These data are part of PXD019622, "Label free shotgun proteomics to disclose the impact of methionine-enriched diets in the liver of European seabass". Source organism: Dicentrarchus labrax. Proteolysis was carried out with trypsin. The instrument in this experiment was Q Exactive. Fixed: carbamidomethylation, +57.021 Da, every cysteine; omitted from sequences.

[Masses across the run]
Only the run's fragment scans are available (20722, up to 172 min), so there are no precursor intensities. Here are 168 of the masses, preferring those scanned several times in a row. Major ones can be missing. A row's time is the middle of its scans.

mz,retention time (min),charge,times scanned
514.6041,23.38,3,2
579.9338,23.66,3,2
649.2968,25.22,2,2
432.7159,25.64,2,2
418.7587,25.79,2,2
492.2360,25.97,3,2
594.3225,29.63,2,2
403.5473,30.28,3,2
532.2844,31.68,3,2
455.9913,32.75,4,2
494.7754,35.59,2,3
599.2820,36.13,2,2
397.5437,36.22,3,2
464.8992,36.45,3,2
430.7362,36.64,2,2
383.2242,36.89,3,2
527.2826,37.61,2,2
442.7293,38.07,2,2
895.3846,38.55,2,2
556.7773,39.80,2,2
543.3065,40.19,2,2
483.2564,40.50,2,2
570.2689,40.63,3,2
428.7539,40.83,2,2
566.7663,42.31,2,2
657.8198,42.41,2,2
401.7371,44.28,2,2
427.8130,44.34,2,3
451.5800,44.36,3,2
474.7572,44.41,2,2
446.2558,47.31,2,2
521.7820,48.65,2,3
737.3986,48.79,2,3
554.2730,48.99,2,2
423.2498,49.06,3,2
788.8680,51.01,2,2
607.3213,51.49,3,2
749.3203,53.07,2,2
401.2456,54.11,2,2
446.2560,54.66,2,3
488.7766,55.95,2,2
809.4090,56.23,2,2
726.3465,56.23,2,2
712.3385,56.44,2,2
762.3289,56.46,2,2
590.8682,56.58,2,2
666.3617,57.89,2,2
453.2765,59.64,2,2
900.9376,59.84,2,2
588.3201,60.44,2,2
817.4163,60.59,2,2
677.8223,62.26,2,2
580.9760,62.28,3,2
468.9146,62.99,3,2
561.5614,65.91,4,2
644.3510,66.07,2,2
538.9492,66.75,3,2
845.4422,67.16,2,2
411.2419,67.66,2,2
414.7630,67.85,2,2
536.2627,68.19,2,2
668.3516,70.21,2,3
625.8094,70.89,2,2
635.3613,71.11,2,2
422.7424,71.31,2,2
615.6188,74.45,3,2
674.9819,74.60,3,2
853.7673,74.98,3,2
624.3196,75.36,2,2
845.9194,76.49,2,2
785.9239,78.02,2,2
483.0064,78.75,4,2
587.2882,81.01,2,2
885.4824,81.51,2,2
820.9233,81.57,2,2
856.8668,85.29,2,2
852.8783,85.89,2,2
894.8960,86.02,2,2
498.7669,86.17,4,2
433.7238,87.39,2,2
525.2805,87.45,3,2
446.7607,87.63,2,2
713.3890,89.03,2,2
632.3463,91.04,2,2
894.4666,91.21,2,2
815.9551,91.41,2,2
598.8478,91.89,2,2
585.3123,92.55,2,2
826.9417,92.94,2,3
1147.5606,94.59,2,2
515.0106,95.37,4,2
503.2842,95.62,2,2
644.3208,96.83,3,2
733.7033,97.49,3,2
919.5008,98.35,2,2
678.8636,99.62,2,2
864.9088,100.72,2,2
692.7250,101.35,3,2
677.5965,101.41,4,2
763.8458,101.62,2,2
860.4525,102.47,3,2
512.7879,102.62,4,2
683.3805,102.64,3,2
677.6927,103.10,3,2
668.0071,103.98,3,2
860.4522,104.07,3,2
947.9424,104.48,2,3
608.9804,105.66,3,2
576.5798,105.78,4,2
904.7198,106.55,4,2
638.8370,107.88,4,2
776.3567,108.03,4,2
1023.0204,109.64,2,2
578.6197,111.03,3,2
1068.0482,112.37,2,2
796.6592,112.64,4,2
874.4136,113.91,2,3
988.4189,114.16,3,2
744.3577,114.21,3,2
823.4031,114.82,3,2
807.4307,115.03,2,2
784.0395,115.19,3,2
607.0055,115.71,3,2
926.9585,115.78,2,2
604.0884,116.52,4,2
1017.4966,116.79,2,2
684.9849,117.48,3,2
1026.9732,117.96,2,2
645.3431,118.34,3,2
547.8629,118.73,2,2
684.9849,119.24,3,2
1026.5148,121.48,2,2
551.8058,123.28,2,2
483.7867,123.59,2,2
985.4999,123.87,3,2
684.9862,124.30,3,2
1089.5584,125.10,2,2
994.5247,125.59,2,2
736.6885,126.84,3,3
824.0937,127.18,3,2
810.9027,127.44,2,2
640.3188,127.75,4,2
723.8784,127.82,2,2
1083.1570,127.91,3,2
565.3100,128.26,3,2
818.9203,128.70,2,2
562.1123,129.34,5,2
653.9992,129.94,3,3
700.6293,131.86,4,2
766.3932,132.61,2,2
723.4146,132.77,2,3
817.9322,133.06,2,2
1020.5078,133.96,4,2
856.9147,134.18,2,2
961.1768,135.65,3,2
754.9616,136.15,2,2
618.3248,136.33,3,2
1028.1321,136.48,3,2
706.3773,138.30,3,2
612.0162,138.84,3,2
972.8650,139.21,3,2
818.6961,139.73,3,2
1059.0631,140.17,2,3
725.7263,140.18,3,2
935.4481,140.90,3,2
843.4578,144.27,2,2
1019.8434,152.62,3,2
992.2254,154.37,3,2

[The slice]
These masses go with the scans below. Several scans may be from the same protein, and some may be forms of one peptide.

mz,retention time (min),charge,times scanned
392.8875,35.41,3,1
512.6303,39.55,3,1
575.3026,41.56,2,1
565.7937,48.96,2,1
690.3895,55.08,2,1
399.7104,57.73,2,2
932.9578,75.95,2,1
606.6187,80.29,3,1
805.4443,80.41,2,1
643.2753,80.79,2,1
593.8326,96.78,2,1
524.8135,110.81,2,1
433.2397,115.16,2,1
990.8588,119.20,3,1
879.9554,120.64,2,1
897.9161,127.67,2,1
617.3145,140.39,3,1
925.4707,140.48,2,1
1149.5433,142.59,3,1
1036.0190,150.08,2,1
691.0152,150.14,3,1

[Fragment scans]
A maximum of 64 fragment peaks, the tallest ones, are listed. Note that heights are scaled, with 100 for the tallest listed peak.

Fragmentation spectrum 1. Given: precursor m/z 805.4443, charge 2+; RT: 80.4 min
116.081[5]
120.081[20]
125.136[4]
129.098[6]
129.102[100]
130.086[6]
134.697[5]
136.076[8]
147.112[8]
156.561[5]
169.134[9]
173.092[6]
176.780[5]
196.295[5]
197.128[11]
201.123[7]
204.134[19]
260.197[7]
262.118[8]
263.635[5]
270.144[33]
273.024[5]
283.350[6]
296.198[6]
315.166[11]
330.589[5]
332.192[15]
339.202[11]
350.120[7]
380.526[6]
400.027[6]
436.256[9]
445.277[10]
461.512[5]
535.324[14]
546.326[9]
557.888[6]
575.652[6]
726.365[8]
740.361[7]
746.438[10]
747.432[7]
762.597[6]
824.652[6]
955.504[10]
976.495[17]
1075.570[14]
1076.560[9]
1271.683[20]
Rank 1: [-17.0265]-QVKPVVDDSLTLQGK
Probability correct: 0.99
Alternatives: none in contention
Labelled peaks:
- 129.102: y1-H2O
- 130.086: y1-NH3
- 147.112: y1
- 204.134: y2
- 296.198: int. PVV
- 315.166: y3-NH3
- 332.192: y3
- 339.202: b3
- 436.256: b4
- 445.277: y4
- 535.324: b5
- 546.326: y5
- 746.438: y7
- 976.495: y9
- 1075.570: y10
- 1271.683: y12

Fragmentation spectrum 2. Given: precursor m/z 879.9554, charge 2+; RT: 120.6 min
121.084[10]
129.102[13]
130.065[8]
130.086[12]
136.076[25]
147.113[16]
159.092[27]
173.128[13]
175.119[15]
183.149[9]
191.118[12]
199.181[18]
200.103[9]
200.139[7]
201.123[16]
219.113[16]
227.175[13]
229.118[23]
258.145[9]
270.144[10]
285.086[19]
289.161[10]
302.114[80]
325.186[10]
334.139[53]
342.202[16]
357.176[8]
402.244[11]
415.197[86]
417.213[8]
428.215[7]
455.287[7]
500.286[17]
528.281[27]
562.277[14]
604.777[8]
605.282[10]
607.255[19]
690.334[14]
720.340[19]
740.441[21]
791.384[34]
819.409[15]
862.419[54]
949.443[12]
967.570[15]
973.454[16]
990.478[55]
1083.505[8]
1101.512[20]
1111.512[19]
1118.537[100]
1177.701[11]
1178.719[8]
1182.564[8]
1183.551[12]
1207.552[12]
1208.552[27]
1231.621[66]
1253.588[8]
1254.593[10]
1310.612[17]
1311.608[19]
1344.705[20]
Rank 1: WDLLIQQATQCLNR
Probability correct: 0.99
Alternatives: none in contention
Labelled peaks:
- 159.092: imm(W)
- 175.119: y1
- 199.181: int. LL-CO
- 200.103: int. QA
- 201.123: int. DL-CO
- 227.175: int. LL
- 229.118: int. DL
- 289.161: y2
- 302.114: b2
- 342.202: int. DLL
- 402.244: y3
- 415.197: b3
- 455.287: int. DLLI
- 500.286: a4
- 528.281: b4
- 562.277: y4
- 690.334: y5
- 791.384: y6
- 862.419: y7
- 973.454: y8-NH3
- 990.478: y8
- 1101.512: y9-NH3
- 1118.537: y9
- 1231.621: y10
- 1344.705: y11
Likely also present: FADLGAAYEVLSDEEK (2+), giving y1 147.113, b2 219.113, b3 334.139, y5 607.255, y6 720.340, y7 819.409, y9 1111.512, y11 1253.588, y12 1310.612

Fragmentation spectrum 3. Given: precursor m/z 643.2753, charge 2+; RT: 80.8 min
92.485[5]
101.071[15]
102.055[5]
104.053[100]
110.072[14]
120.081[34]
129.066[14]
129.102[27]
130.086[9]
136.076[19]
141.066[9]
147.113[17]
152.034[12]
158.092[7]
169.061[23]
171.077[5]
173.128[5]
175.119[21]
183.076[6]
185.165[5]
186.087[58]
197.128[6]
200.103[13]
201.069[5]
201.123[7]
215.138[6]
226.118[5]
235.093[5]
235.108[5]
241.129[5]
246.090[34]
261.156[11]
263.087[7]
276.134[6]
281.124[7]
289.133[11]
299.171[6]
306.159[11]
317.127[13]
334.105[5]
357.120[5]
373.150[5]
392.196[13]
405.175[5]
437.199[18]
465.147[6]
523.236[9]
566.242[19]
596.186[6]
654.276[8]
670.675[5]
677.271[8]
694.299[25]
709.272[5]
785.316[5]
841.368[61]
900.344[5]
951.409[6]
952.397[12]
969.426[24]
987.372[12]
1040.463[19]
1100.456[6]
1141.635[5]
Rank 1: GQLSDMMMMNK
Probability correct: 0.99
Alternatives: none in contention
Labelled peaks:
- 101.071: imm(Q)
- 104.053: imm(M)
- 129.102: y1-H2O
- 130.086: y1-NH3
- 147.113: y1
- 158.092: a2
- 169.061: b2-NH3
- 186.087: b2
- 261.156: y2
- 299.171: b3
- 334.105: int. SDM
- 392.196: y3
- 465.147: int. SDMM
- 523.236: y4
- 654.276: y5
- 785.316: y6
- 900.344: y7
- 987.372: y8
- 1100.456: y9
Likely also present: GGMAQFQEMMR (2+), giving y1 175.119, b3 246.090, y2 306.159, b4 317.127, y3 437.199, y4 566.242, y5 694.299, y6 841.368, y7 969.426, y8 1040.463

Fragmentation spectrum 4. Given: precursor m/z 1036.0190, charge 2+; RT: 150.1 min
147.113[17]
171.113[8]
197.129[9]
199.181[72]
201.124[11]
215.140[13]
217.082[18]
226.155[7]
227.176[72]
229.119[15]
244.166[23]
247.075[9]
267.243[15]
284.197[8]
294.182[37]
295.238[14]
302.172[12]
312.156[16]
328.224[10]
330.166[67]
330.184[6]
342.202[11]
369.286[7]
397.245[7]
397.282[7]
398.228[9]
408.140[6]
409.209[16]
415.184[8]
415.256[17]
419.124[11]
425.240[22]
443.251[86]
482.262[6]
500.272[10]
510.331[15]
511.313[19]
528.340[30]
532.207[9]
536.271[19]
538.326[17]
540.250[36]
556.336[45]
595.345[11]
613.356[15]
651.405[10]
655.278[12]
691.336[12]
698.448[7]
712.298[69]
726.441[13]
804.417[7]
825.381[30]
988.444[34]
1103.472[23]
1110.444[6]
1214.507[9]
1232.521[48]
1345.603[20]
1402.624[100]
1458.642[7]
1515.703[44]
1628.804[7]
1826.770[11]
Rank 1: LLTDILGIEDYLGDMDFK
Probability correct: 0.99
Alternatives: none in contention
Labelled peaks:
- 147.113: y1
- 171.113: int. LG
- 197.129: int. LT-H2O
- 199.181: a2
- 201.124: int. DI-CO
- 215.140: int. LT
- 217.082: int. TD
- 227.176: b2
- 229.119: int. DI
- 247.075: int. DM
- 284.197: int. ILG
- 294.182: y2
- 312.156: int. LTD-H2O
- 328.224: b3
- 330.166: int. LTD
- 342.202: int. DIL
- 397.282: int. ILGI
- 408.140: int. EDY
- 409.209: y3
- 415.184: int. GIED
- 415.256: a4
- 419.124: int. GDMD
- 425.240: b4-H2O
- 443.251: b4
- 528.340: a5
- 538.326: b5-H2O
- 540.250: y4
- 556.336: b5
- 651.405: b6-H2O
- 655.278: y5
- 698.448: a7
- 712.298: y6
- 726.441: b7
- 825.381: y7
- 988.444: y8
- 1103.472: y9
- 1214.507: y10-H2O
- 1232.521: y10
- 1345.603: y11
- 1402.624: y12
- 1515.703: y13
- 1628.804: y14

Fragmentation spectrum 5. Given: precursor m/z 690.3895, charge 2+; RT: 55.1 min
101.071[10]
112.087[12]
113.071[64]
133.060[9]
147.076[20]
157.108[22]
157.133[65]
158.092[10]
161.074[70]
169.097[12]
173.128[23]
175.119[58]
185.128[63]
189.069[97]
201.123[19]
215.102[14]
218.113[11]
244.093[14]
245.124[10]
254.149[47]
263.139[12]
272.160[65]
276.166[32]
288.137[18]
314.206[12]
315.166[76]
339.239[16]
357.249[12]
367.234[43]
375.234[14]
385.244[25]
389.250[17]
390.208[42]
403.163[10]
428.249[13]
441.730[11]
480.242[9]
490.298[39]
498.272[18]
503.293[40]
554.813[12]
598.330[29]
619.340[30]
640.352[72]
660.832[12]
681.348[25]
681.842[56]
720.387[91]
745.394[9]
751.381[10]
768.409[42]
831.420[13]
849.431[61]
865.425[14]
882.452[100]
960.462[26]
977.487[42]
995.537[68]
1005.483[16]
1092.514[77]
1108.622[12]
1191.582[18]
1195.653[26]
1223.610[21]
Rank 1: ALSLLNQHLNTR
Probability correct: 0.99
Alternatives: none in contention
Labelled peaks:
- 101.071: imm(Q)
- 112.087: imm(R-NH3)
- 157.108: y1-H2O
- 157.133: a2
- 158.092: y1-NH3
- 173.128: int. LS-CO
- 175.119: y1
- 185.128: b2
- 201.123: int. LS
- 254.149: b3-H2O
- 272.160: b3
- 276.166: y2
- 314.206: int. LSL
- 357.249: a4
- 367.234: b4-H2O
- 385.244: b4
- 390.208: y3
- 428.249: int. SLLN
- 441.730: y7++
- 498.272: y8++
- 503.293: y4
- 554.813: y9++
- 598.330: y10++
- 640.352: y5
- 751.381: y6-NH3
- 768.409: y6
- 865.425: y7-NH3
- 882.452: y7
- 995.537: y8
- 1108.622: y9
- 1195.653: y10
Likely also present: GMVDQETETLTR (2+), giving b2 189.069, b3 288.137, y3 389.250, b4 403.163, y4 490.298, y5 619.340, y6 720.387, y7 849.431, y8 977.487, y9 1092.514, y10 1191.582

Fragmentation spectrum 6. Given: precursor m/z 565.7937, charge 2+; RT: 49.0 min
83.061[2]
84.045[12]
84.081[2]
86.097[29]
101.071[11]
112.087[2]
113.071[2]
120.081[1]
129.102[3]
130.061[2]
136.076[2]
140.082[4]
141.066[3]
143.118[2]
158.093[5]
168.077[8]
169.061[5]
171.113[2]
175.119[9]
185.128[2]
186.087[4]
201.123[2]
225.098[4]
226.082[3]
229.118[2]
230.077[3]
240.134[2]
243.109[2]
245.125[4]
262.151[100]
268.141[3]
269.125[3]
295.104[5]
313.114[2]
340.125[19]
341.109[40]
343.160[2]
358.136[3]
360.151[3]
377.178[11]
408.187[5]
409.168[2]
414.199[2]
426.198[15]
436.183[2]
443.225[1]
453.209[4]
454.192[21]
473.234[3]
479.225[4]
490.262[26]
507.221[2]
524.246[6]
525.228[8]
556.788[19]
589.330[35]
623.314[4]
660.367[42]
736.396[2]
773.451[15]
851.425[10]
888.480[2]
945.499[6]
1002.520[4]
Rank 1: QGGDLAVIDSR
Probability correct: 0.99
Alternatives: none in contention
Labelled peaks:
- 84.045: imm(Q-NH3)
- 86.097: imm(L/I)
- 101.071: a1
- 112.087: imm(R-NH3)
- 143.118: int. AV-CO
- 158.093: a2
- 168.077: b2-H2O
- 169.061: b2-NH3
- 171.113: int. AV
- 175.119: y1
- 185.128: int. LA
- 186.087: b2
- 201.123: int. DL-CO
- 225.098: b3-H2O
- 226.082: b3-NH3
- 229.118: int. DL
- 230.077: int. GGD
- 243.109: b3
- 245.125: y2-NH3
- 262.151: y2
- 340.125: b4-H2O
- 341.109: b4-NH3
- 343.160: int. GGDL
- 358.136: b4
- 360.151: y3-NH3
- 377.178: y3
- 453.209: b5-H2O
- 454.192: b5-NH3
- 473.234: y4-NH3
- 490.262: y4
- 524.246: b6-H2O
- 525.228: b6-NH3
- 556.788: precursor-H2O++
- 589.330: y5
- 623.314: b7-H2O
- 660.367: y6
- 736.396: b8-H2O
- 773.451: y7
- 851.425: b9-H2O
- 888.480: y8
- 945.499: y9
- 1002.520: y10

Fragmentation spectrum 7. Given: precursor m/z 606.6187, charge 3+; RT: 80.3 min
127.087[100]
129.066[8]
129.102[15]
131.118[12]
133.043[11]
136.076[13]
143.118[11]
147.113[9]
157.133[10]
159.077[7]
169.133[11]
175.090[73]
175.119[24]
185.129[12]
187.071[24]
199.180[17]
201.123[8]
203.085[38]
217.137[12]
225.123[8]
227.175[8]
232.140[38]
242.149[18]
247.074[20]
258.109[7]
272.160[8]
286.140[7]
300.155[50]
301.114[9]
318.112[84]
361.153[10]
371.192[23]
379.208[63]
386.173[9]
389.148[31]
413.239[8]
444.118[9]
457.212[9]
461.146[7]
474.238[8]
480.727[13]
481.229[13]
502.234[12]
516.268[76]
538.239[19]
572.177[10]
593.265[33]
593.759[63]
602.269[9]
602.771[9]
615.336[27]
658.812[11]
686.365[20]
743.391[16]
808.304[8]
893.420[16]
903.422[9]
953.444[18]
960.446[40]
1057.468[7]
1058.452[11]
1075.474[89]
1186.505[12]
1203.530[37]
Rank 1: AADRKSNDMNACHLSK
Probability correct: 0.80
Alternatives: none in contention
Labelled peaks:
- 129.102: y1-H2O
- 133.043: imm(C(cam))
- 147.113: y1
- 258.109: b3
- 480.727: y8++
- 481.229: y8++ isotope
- 538.239: y9++
- 743.391: b7
- 960.446: y8
- 1057.468: y9-H2O
- 1058.452: y9-NH3
- 1075.474: y9

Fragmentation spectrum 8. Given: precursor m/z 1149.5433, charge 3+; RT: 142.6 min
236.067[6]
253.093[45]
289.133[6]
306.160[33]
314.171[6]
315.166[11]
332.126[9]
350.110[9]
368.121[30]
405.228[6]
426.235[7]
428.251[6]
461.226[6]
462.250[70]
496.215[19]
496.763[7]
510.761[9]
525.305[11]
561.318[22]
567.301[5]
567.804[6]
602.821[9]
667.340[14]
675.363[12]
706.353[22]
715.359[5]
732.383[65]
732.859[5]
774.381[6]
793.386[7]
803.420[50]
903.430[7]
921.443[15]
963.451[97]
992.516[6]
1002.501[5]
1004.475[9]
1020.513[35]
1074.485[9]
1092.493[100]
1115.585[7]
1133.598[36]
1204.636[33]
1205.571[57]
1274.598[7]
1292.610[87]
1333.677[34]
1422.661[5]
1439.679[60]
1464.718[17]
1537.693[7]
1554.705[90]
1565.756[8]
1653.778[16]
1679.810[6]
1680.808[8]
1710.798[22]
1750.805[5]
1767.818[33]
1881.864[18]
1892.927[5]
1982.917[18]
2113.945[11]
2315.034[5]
Rank 1: DHDKPISQVLAEMTNGGVDFSLECAGNVGVMR
Probability correct: 0.98
Alternatives: none in contention
Labelled peaks:
- 253.093: b2
- 289.133: y2-NH3
- 306.160: y2
- 314.171: int. LAE
- 315.166: int. SQV
- 332.126: int. AEM
- 350.110: b3-H2O
- 368.121: b3
- 405.228: y3
- 426.235: int. PISQ
- 428.251: int. ISQV
- 461.226: b8++
- 462.250: y4
- 496.215: b4
- 510.761: b9++
- 525.305: int. PISQV
- 561.318: y5
- 567.301: b10++
- 567.804: b10++ isotope
- 602.821: b11++
- 667.340: b12++
- 675.363: y6
- 706.353: b6
- 715.359: y7-NH3
- 732.383: y7
- 732.859: b13++
- 774.381: b14-H2O++
- 793.386: b7
- 803.420: y8
- 903.430: b8-H2O
- 921.443: b8
- 963.451: y9
- 992.516: a9
- 1002.501: b9-H2O
- 1004.475: b19++
- 1020.513: b9
- 1074.485: y10-H2O
- 1092.493: y10
- 1115.585: b10-H2O
- 1133.598: b10
- 1204.636: b11
- 1205.571: y11
- 1274.598: y12-H2O
- 1292.610: y12
- 1333.677: b12
- 1422.661: y13-NH3
- 1439.679: y13
- 1464.718: b13
- 1537.693: y14-NH3
- 1554.705: y14
- 1565.756: b14
- 1653.778: y15
- 1679.810: b15
- 1680.808: b15 isotope
- 1710.798: y16
- 1750.805: y17-NH3
- 1767.818: y17
- 1881.864: y18
- 1892.927: b18
- 1982.917: y19
- 2113.945: y20

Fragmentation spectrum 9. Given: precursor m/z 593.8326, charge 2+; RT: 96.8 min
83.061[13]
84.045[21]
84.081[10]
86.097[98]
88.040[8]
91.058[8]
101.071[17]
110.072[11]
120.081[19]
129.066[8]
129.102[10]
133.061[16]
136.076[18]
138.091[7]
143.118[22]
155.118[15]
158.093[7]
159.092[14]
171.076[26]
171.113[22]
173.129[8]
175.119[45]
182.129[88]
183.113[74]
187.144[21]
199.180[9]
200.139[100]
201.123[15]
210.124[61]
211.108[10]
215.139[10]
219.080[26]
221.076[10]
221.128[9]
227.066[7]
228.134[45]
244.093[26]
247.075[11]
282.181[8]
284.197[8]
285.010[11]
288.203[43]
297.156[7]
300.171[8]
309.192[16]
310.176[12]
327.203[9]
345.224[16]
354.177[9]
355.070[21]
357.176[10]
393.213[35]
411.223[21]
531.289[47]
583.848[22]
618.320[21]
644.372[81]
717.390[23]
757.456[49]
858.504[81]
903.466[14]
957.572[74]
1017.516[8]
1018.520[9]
Rank 1: AVLWVSADGLR
Probability correct: 0.99
Alternatives: none in contention
Labelled peaks:
- 86.097: imm(L/I)
- 88.040: imm(D)
- 143.118: a2
- 158.093: y1-NH3
- 159.092: imm(W)
- 171.113: b2
- 175.119: y1
- 244.093: int. ADG
- 284.197: b3
- 288.203: y2
- 345.224: y3
- 357.176: int. ADGL
- 531.289: y5
- 618.320: y6
- 717.390: y7
- 903.466: y8
Likely also present: QVVTLLNELR (2+), giving b2 228.134, b3 327.203, y5 644.372, y6 757.456, y7 858.504, y8 957.572

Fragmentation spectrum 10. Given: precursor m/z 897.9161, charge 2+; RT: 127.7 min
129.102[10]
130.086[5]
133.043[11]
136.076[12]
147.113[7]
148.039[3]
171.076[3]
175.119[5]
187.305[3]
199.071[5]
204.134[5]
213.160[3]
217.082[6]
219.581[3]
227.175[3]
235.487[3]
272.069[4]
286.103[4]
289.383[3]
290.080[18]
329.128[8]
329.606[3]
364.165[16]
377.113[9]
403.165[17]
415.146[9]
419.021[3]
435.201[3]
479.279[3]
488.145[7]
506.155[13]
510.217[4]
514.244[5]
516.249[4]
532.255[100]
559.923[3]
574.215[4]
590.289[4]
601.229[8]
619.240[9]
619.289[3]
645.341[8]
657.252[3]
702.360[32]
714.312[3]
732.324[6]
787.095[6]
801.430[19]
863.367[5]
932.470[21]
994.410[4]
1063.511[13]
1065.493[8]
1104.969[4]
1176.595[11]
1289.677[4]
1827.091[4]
Rank 1: SECEILMMVGLPACGK
Probability correct: 0.99
Alternatives: none in contention
Labelled peaks:
- 129.102: y1-H2O
- 130.086: y1-NH3
- 133.043: imm(C(cam))
- 147.113: y1
- 199.071: b2-H2O
- 204.134: y2
- 217.082: b2
- 227.175: int. IL
- 272.069: int. EC-H2O
- 290.080: int. EC
- 329.128: int. PAC
- 364.165: y3
- 377.113: b3
- 403.165: int. CEI
- 435.201: y4
- 488.145: b4-H2O
- 506.155: b4
- 516.249: int. CEIL
- 532.255: y5
- 601.229: b5-H2O
- 619.240: b5
- 645.341: y6
- 702.360: y7
- 714.312: b6-H2O
- 732.324: b6
- 801.430: y8
- 863.367: b7
- 932.470: y9
- 994.410: b8
- 1063.511: y10
- 1176.595: y11
- 1289.677: y12

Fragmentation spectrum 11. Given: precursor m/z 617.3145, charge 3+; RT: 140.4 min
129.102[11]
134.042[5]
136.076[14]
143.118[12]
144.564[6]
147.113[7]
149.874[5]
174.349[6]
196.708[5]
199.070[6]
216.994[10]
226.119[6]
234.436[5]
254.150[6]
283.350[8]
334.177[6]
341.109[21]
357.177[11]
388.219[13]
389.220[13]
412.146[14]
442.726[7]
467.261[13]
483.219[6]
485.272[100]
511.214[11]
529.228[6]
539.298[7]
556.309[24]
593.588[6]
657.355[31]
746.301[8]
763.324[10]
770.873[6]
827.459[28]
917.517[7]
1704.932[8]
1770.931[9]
Rank 1: EDNAVYAFLGLTAPPGSK
Probability correct: 0.90
Alternatives: none in contention
Labelled peaks:
- 129.102: y1-H2O
- 136.076: imm(Y)
- 147.113: y1
- 334.177: int. AVY
- 341.109: b3-H2O
- 388.219: y4
- 389.220: int. AFLG
- 412.146: b4-H2O
- 467.261: y5-H2O
- 485.272: y5
- 511.214: b5-H2O
- 529.228: b5
- 556.309: y6
- 657.355: y7
- 746.301: b7-NH3
- 763.324: b7
- 827.459: y9

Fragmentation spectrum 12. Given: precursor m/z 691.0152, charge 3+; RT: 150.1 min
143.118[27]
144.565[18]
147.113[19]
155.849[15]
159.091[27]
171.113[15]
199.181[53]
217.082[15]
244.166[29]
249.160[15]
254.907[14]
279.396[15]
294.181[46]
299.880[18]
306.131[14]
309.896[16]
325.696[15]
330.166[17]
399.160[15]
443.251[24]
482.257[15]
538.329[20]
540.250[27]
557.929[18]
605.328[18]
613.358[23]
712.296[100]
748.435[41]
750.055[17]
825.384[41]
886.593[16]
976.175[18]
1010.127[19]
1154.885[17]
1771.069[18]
Same neutral mass as scan 4, in a different charge state and at about the same time. Recurring here: scan 4's b4, y1, y2, y4, y6 and y7.
Rank 1: LLTDILGIEDYLGDMDFK
Probability correct: 0.90
Alternatives: none in contention
Labelled peaks:
- 147.113: y1
- 199.181: a2
- 294.181: y2
- 330.166: int. LTD
- 443.251: b4
- 538.329: b5-H2O
- 540.250: y4
- 712.296: y6
- 825.384: y7

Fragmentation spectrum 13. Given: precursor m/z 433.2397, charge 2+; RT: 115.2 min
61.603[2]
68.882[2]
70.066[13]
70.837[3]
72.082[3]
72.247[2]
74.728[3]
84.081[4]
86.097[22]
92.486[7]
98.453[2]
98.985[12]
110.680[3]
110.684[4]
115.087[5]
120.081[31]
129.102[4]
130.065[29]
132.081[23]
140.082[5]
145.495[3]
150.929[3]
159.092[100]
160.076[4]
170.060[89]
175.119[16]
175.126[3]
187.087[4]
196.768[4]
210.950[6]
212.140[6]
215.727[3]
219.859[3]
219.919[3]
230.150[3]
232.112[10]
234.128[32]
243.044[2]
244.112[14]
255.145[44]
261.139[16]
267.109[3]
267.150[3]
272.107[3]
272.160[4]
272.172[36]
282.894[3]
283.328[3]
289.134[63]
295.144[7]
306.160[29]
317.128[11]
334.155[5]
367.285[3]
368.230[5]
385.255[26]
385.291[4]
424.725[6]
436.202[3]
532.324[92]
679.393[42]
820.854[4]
Rank 1: not identified

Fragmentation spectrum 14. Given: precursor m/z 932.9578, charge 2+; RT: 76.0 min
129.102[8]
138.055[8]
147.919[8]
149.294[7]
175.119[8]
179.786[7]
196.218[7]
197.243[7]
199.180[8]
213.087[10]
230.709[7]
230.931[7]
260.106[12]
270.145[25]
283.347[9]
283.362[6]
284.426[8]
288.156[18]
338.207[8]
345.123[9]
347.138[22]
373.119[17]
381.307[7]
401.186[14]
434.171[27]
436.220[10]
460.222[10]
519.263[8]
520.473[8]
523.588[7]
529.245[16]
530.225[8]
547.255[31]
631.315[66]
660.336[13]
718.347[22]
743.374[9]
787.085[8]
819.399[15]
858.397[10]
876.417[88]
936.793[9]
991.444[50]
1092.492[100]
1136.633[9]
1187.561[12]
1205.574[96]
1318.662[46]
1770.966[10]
Rank 1: ISSMQILTDGTSPGGGTSR
Probability correct: 0.99
Alternatives: none in contention
Labelled peaks:
- 175.119: y1
- 260.106: int. MQ
- 270.145: b3-H2O
- 288.156: b3
- 347.138: int. SMQ
- 401.186: b4-H2O
- 434.171: int. SSMQ
- 460.222: int. SMQI
- 519.263: a5
- 529.245: b5-H2O
- 530.225: b5-NH3
- 547.255: b5
- 631.315: y7
- 660.336: b6
- 718.347: y8
- 819.399: y9
- 876.417: y10
- 991.444: y11
- 1092.492: y12
- 1187.561: y13-H2O
- 1205.574: y13
- 1318.662: y14

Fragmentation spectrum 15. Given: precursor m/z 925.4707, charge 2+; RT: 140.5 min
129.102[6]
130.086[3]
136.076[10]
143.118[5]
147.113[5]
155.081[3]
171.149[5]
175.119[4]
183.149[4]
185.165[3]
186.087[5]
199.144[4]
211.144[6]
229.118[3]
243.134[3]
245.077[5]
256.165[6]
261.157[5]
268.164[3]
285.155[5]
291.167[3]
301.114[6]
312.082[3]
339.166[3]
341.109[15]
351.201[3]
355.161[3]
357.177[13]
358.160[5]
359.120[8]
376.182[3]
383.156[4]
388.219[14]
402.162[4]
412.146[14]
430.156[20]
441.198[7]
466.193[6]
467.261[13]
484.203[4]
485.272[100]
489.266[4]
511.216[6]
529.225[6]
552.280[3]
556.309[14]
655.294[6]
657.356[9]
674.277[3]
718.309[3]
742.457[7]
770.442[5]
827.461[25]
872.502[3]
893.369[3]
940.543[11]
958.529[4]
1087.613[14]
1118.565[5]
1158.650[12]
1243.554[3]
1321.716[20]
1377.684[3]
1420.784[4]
The same neutral mass as scan 11, at another charge and at about the same time. Recurring here: scan 11's b5, y1, y4, y5, y6, y7 and y9.
Rank 1: EDNAVYAFLGLTAPPGSK
Probability correct: 0.99
Alternatives: none in contention
Labelled peaks:
- 129.102: y1-H2O
- 130.086: y1-NH3
- 136.076: imm(Y)
- 147.113: y1
- 155.081: int. PG
- 186.087: int. NA
- 245.077: b2
- 285.155: int. NAV
- 291.167: y3
- 301.114: int. DNA
- 339.166: int. PPGS
- 341.109: b3-H2O
- 359.120: b3
- 388.219: y4
- 402.162: a4
- 412.146: b4-H2O
- 430.156: b4
- 467.261: y5-H2O
- 485.272: y5
- 511.216: b5-H2O
- 529.225: b5
- 556.309: y6
- 657.356: y7
- 674.277: b6-H2O
- 770.442: y8
- 827.461: y9
- 893.369: b8-NH3
- 940.543: y10
- 1087.613: y11
- 1158.650: y12
- 1321.716: y13
- 1420.784: y14

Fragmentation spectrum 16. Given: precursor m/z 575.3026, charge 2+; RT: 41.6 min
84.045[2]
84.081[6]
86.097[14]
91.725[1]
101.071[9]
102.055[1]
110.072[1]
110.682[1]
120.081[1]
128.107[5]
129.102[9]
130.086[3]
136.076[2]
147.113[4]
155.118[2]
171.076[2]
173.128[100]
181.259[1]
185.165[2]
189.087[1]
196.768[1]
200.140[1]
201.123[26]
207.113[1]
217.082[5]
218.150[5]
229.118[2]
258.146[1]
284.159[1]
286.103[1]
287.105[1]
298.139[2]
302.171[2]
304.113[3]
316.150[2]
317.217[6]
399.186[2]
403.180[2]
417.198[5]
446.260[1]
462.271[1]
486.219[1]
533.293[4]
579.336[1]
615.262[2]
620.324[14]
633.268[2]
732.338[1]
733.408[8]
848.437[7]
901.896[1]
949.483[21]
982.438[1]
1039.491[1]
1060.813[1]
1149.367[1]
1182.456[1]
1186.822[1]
Rank 1: TVTDISSEVAK
Probability correct: 0.99
Alternatives: none in contention
Labelled peaks:
- 84.045: imm(E-H2O)
- 84.081: imm(K-NH3)
- 86.097: imm(L/I)
- 102.055: imm(E)
- 129.102: y1-H2O
- 130.086: y1-NH3
- 147.113: y1
- 173.128: a2
- 189.087: int. TD-CO
- 200.140: y2-H2O
- 201.123: b2
- 217.082: int. TD
- 218.150: y2
- 229.118: int. DI
- 258.146: y5-H2O++
- 284.159: b3-H2O
- 286.103: int. SSE-H2O
- 298.139: int. VTD-H2O
- 302.171: b3
- 304.113: int. SSE
- 316.150: int. VTD
- 317.217: y3
- 399.186: b4-H2O
- 403.180: int. DISS
- 417.198: b4
- 446.260: y4
- 533.293: y5
- 620.324: y6
- 733.408: y7
- 848.437: y8
- 949.483: y9

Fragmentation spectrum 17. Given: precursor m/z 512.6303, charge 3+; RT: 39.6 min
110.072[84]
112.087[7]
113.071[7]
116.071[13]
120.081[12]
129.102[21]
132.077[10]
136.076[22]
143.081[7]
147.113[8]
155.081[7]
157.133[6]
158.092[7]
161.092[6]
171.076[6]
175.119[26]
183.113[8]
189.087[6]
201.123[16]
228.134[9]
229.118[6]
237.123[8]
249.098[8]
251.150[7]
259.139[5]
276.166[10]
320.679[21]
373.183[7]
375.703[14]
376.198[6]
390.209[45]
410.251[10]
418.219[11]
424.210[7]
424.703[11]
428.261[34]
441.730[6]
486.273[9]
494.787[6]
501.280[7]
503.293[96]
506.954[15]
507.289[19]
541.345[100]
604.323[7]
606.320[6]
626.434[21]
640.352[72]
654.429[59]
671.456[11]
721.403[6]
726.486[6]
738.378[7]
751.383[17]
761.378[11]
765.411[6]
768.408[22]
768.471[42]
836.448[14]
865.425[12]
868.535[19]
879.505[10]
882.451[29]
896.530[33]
Relative to scan 5, this peptide measures about 156.10 Da heavier. Shared peaks include scan 5's y1, y2, y3, y4, y5, y6, y7 and y7++. Moved by the same mass: scan 5's b3 to 428.261 (b4 here), b4 to 541.345 (b5 here).
Rank 1: RALSLLNQHLNTR
Probability correct: 0.99
Alternatives: none in contention
Labelled peaks:
- 110.072: imm(H)
- 112.087: imm(R-NH3)
- 158.092: y1-NH3
- 175.119: y1
- 183.113: int. LS-H2O
- 201.123: int. LS
- 228.134: int. LN
- 251.150: int. HL
- 259.139: y2-NH3
- 276.166: y2
- 320.679: y5++
- 373.183: y3-NH3
- 375.703: y6-H2O++
- 376.198: y6-NH3++
- 390.209: y3
- 410.251: b4-H2O
- 428.261: b4
- 441.730: y7++
- 503.293: y4
- 506.954: precursor-NH3+++
- 507.289: precursor-NH3+++ isotope
- 541.345: b5
- 626.434: a6
- 640.352: y5
- 654.429: b6
- 751.383: y6-NH3
- 768.408: y6
- 768.471: b7
- 865.425: y7-NH3
- 868.535: a8
- 879.505: b8-NH3
- 882.451: y7
- 896.530: b8

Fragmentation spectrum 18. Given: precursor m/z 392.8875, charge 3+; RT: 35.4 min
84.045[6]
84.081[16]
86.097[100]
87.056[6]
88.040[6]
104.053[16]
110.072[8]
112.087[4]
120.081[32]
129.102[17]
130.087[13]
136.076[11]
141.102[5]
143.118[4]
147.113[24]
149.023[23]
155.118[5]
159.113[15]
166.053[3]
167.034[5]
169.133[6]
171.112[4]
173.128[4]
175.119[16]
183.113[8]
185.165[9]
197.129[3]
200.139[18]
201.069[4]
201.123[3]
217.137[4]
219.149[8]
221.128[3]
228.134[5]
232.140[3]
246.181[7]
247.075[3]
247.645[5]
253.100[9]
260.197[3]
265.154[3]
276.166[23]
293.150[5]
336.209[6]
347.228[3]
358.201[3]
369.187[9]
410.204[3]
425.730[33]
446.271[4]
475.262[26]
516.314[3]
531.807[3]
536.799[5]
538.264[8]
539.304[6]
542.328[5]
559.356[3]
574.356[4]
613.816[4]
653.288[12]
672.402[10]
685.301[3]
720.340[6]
Rank 1: NLVLNEYRR
Probability correct: 0.99
Alternatives: none in contention
Labelled peaks:
- 84.045: imm(E-H2O)
- 86.097: imm(L/I)
- 87.056: a1
- 112.087: imm(R-NH3)
- 136.076: imm(Y)
- 175.119: y1
- 200.139: a2
- 228.134: b2
- 247.645: y3++
- 369.187: y5++
- 425.730: y6++
- 475.262: y7++
- 531.807: y8++
- 720.340: y5-NH3

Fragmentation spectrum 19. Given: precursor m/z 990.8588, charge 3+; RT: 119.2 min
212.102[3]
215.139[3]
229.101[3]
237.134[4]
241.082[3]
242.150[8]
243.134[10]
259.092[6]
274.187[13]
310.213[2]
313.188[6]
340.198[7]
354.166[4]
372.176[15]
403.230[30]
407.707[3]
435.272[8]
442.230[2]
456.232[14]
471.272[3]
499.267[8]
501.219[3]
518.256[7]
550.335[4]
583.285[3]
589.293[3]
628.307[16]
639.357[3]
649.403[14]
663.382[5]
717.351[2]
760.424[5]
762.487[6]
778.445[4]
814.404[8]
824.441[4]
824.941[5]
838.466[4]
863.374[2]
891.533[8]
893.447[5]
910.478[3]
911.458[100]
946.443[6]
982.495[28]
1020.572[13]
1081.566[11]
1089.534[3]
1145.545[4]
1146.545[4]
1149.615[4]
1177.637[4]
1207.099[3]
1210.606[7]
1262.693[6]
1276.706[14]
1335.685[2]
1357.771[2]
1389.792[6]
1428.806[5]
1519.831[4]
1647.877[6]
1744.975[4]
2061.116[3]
Rank 1: AAVAWEPNKPLVIEEIEVAPPQAN[+0.9840]EVR
Probability correct: 0.99
Alternatives: none in contention
Labelled peaks:
- 212.102: int. PN
- 215.139: int. IE-CO
- 241.082: int. EE-H2O
- 242.150: b3
- 243.134: int. IE
- 259.092: int. EE
- 274.187: y2
- 310.213: int. PLV
- 313.188: b4
- 340.198: int. PNK
- 354.166: int. IEE-H2O
- 372.176: int. IEE
- 403.230: y3
- 407.707: y7++
- 456.232: y8++
- 471.272: a5
- 499.267: b5
- 501.219: int. EEIE
- 518.256: y4
- 550.335: int. PNKPL
- 589.293: y5
- 628.307: b6
- 649.403: int. PNKPLV
- 717.351: y6
- 814.404: y7
- 824.441: b15++
- 824.941: b15++ isotope
- 893.447: y8-H2O
- 910.478: y24+++
- 911.458: y8
- 982.495: y9
- 1081.566: y10
- 1177.637: b11
- 1210.606: y11
- 1276.706: b12
- 1389.792: b13
- 1647.877: b15

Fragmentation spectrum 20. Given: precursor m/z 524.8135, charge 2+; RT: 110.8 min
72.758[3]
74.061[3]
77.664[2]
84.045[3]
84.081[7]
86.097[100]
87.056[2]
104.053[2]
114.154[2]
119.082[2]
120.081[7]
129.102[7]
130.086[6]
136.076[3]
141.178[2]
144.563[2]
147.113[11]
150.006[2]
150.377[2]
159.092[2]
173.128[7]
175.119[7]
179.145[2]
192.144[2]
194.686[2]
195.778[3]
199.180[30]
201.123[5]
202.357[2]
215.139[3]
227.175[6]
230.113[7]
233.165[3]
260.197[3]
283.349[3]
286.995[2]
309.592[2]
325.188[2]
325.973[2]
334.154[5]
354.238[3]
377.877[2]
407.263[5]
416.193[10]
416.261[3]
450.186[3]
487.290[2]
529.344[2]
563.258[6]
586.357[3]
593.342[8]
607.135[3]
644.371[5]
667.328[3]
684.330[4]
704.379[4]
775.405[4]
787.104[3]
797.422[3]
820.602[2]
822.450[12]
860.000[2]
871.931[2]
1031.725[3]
Rank 1: LLTQWFIK
Probability correct: 0.98
Alternatives: none in contention
Labelled peaks:
- 74.061: imm(T)
- 84.045: imm(Q-NH3)
- 84.081: imm(K-NH3)
- 86.097: imm(L/I)
- 120.081: imm(F)
- 129.102: y1-H2O
- 130.086: y1-NH3
- 147.113: y1
- 159.092: imm(W)
- 199.180: a2
- 215.139: int. LT
- 227.175: b2
- 230.113: int. TQ
- 260.197: y2
- 334.154: int. WF
- 407.263: y3
- 416.193: int. TQW
- 563.258: int. TQWF
- 593.342: y4
- 704.379: y5-NH3
- 822.450: y6

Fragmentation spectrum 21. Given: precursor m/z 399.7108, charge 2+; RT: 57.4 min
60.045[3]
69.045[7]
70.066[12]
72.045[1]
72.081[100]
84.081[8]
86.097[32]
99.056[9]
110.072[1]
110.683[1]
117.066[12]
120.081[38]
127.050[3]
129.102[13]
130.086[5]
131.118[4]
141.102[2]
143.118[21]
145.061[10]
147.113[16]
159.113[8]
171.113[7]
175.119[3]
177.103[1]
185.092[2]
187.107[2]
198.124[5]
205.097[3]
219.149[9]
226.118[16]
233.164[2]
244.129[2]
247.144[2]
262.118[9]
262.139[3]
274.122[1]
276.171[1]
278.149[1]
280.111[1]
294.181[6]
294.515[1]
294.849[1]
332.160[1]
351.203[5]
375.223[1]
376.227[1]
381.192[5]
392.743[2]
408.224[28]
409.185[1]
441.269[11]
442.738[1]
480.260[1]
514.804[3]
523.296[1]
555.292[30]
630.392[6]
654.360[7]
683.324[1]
Rank 1: GSVFGGFK
Probability correct: 0.99
Alternatives: none in contention
Labelled peaks:
- 60.045: imm(S)
- 72.081: imm(V)
- 84.081: imm(K-NH3)
- 117.066: a2
- 120.081: imm(F)
- 127.050: b2-H2O
- 129.102: y1-H2O
- 130.086: y1-NH3
- 145.061: b2
- 147.113: y1
- 159.113: int. SV-CO
- 177.103: int. FG-CO
- 187.107: int. SV
- 205.097: int. FG
- 219.149: int. VF-CO
- 226.118: b3-H2O
- 244.129: b3
- 247.144: int. VF
- 262.118: int. FGG
- 276.171: y2-H2O
- 278.149: y5++
- 294.181: y2
- 351.203: y3
- 408.224: y4
- 409.185: int. FGGF
- 555.292: y5
- 654.360: y6

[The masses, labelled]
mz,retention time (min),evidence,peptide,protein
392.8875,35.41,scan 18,NLVLNEYRR,"Polyribonucleotide nucleotidyltransferase 1, mitochondrial (A0A8P4GA33)"
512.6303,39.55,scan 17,RALSLLNQHLNTR,eef1g
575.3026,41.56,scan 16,TVTDISSEVAK,C-type lectin domain-containing protein (A0A8C4ELJ4)
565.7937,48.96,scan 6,QGGDLAVIDSR,C-type lectin domain-containing protein (A0A8C4ELJ4)
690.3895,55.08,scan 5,ALSLLNQHLNTR,eef1g
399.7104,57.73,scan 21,GSVFGGFK,Enoyl reductase (ER) domain-containing protein (A0A8P4G658)
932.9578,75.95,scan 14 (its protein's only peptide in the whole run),ISSMQILTDGTSPGGGTSR,zfyve21 (rests on one peptide)
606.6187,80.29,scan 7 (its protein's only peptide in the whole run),AADRKSNDMNACHLSK (uncertain),"Cyclin-dependent kinase inhibitor 1C (A0A8C4IEM2), if the peptide is right (rests on one peptide)"
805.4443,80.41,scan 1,[-17.0265]-QVKPVVDDSLTLQGK,iqgap1
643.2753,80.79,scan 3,GQLSDMMMMNK,iqgap1
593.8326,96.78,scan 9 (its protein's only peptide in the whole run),AVLWVSADGLR,numb (rests on one peptide)
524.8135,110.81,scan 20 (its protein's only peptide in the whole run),LLTQWFIK,lars2 (rests on one peptide)
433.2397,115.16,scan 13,unassigned,-
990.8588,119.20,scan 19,AAVAWEPNKPLVIEEIEVAPPQAN[+0.9840]EVR,Enoyl reductase (ER) domain-containing protein (A0A8P4G658)
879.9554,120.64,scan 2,WDLLIQQATQCLNR,hnrnpul1
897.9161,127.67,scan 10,SECEILMMVGLPACGK,hnrnpul1
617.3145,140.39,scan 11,EDNAVYAFLGLTAPPGSK,SH3 domain-binding glutamic acid-rich-like protein (A0A8C4HU80)
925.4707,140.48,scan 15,EDNAVYAFLGLTAPPGSK,SH3 domain-binding glutamic acid-rich-like protein (A0A8C4HU80)
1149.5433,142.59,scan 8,DHDKPISQVLAEMTNGGVDFSLECAGNVGVMR,Enoyl reductase (ER) domain-containing protein (A0A8P4G658)
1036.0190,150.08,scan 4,LLTDILGIEDYLGDMDFK,"Polyribonucleotide nucleotidyltransferase 1, mitochondrial (A0A8P4GA33)"
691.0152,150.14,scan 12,LLTDILGIEDYLGDMDFK,"Polyribonucleotide nucleotidyltransferase 1, mitochondrial (A0A8P4GA33)"

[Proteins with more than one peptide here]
- Scans 1 and 3: 2 peptides of IQ motif containing GTPase activating protein 1 (iqgap1, A0A8P4KGR7). These scans cover residues 940-950 and 1437-1451 of its 1653 residues.
- Scans 2 and 10: 2 peptides of Heterogeneous nuclear ribonucleoprotein U-like 1 (hnrnpul1, A0A8P4KHD6). These scans cover residues 473-488 and 531-544 of its 869 residues.
- Scans 4, 12 and 18: 2 peptides of Polyribonucleotide nucleotidyltransferase 1, mitochondrial (LOC127379393, A0A8P4GA33). These scans cover residues 336-344 and 516-533 of its 771 residues.
- Scans 5 and 17: 2 peptides of Eukaryotic translation elongation factor 1 gamma (eef1g, A0A8C4F435). These scans cover residues 137-149 of its 440 residues.
- Scans 6 and 16: 2 peptides of C-type lectin domain-containing protein (LOC127354689, A0A8C4ELJ4). These scans cover residues 116-126 and 232-242 of its 341 residues.
- Scans 8, 19 and 21: 3 peptides of Enoyl reductase (ER) domain-containing protein (A0A8P4G658). These scans cover residues 45-71, 279-310 and 349-356 of its 410 residues.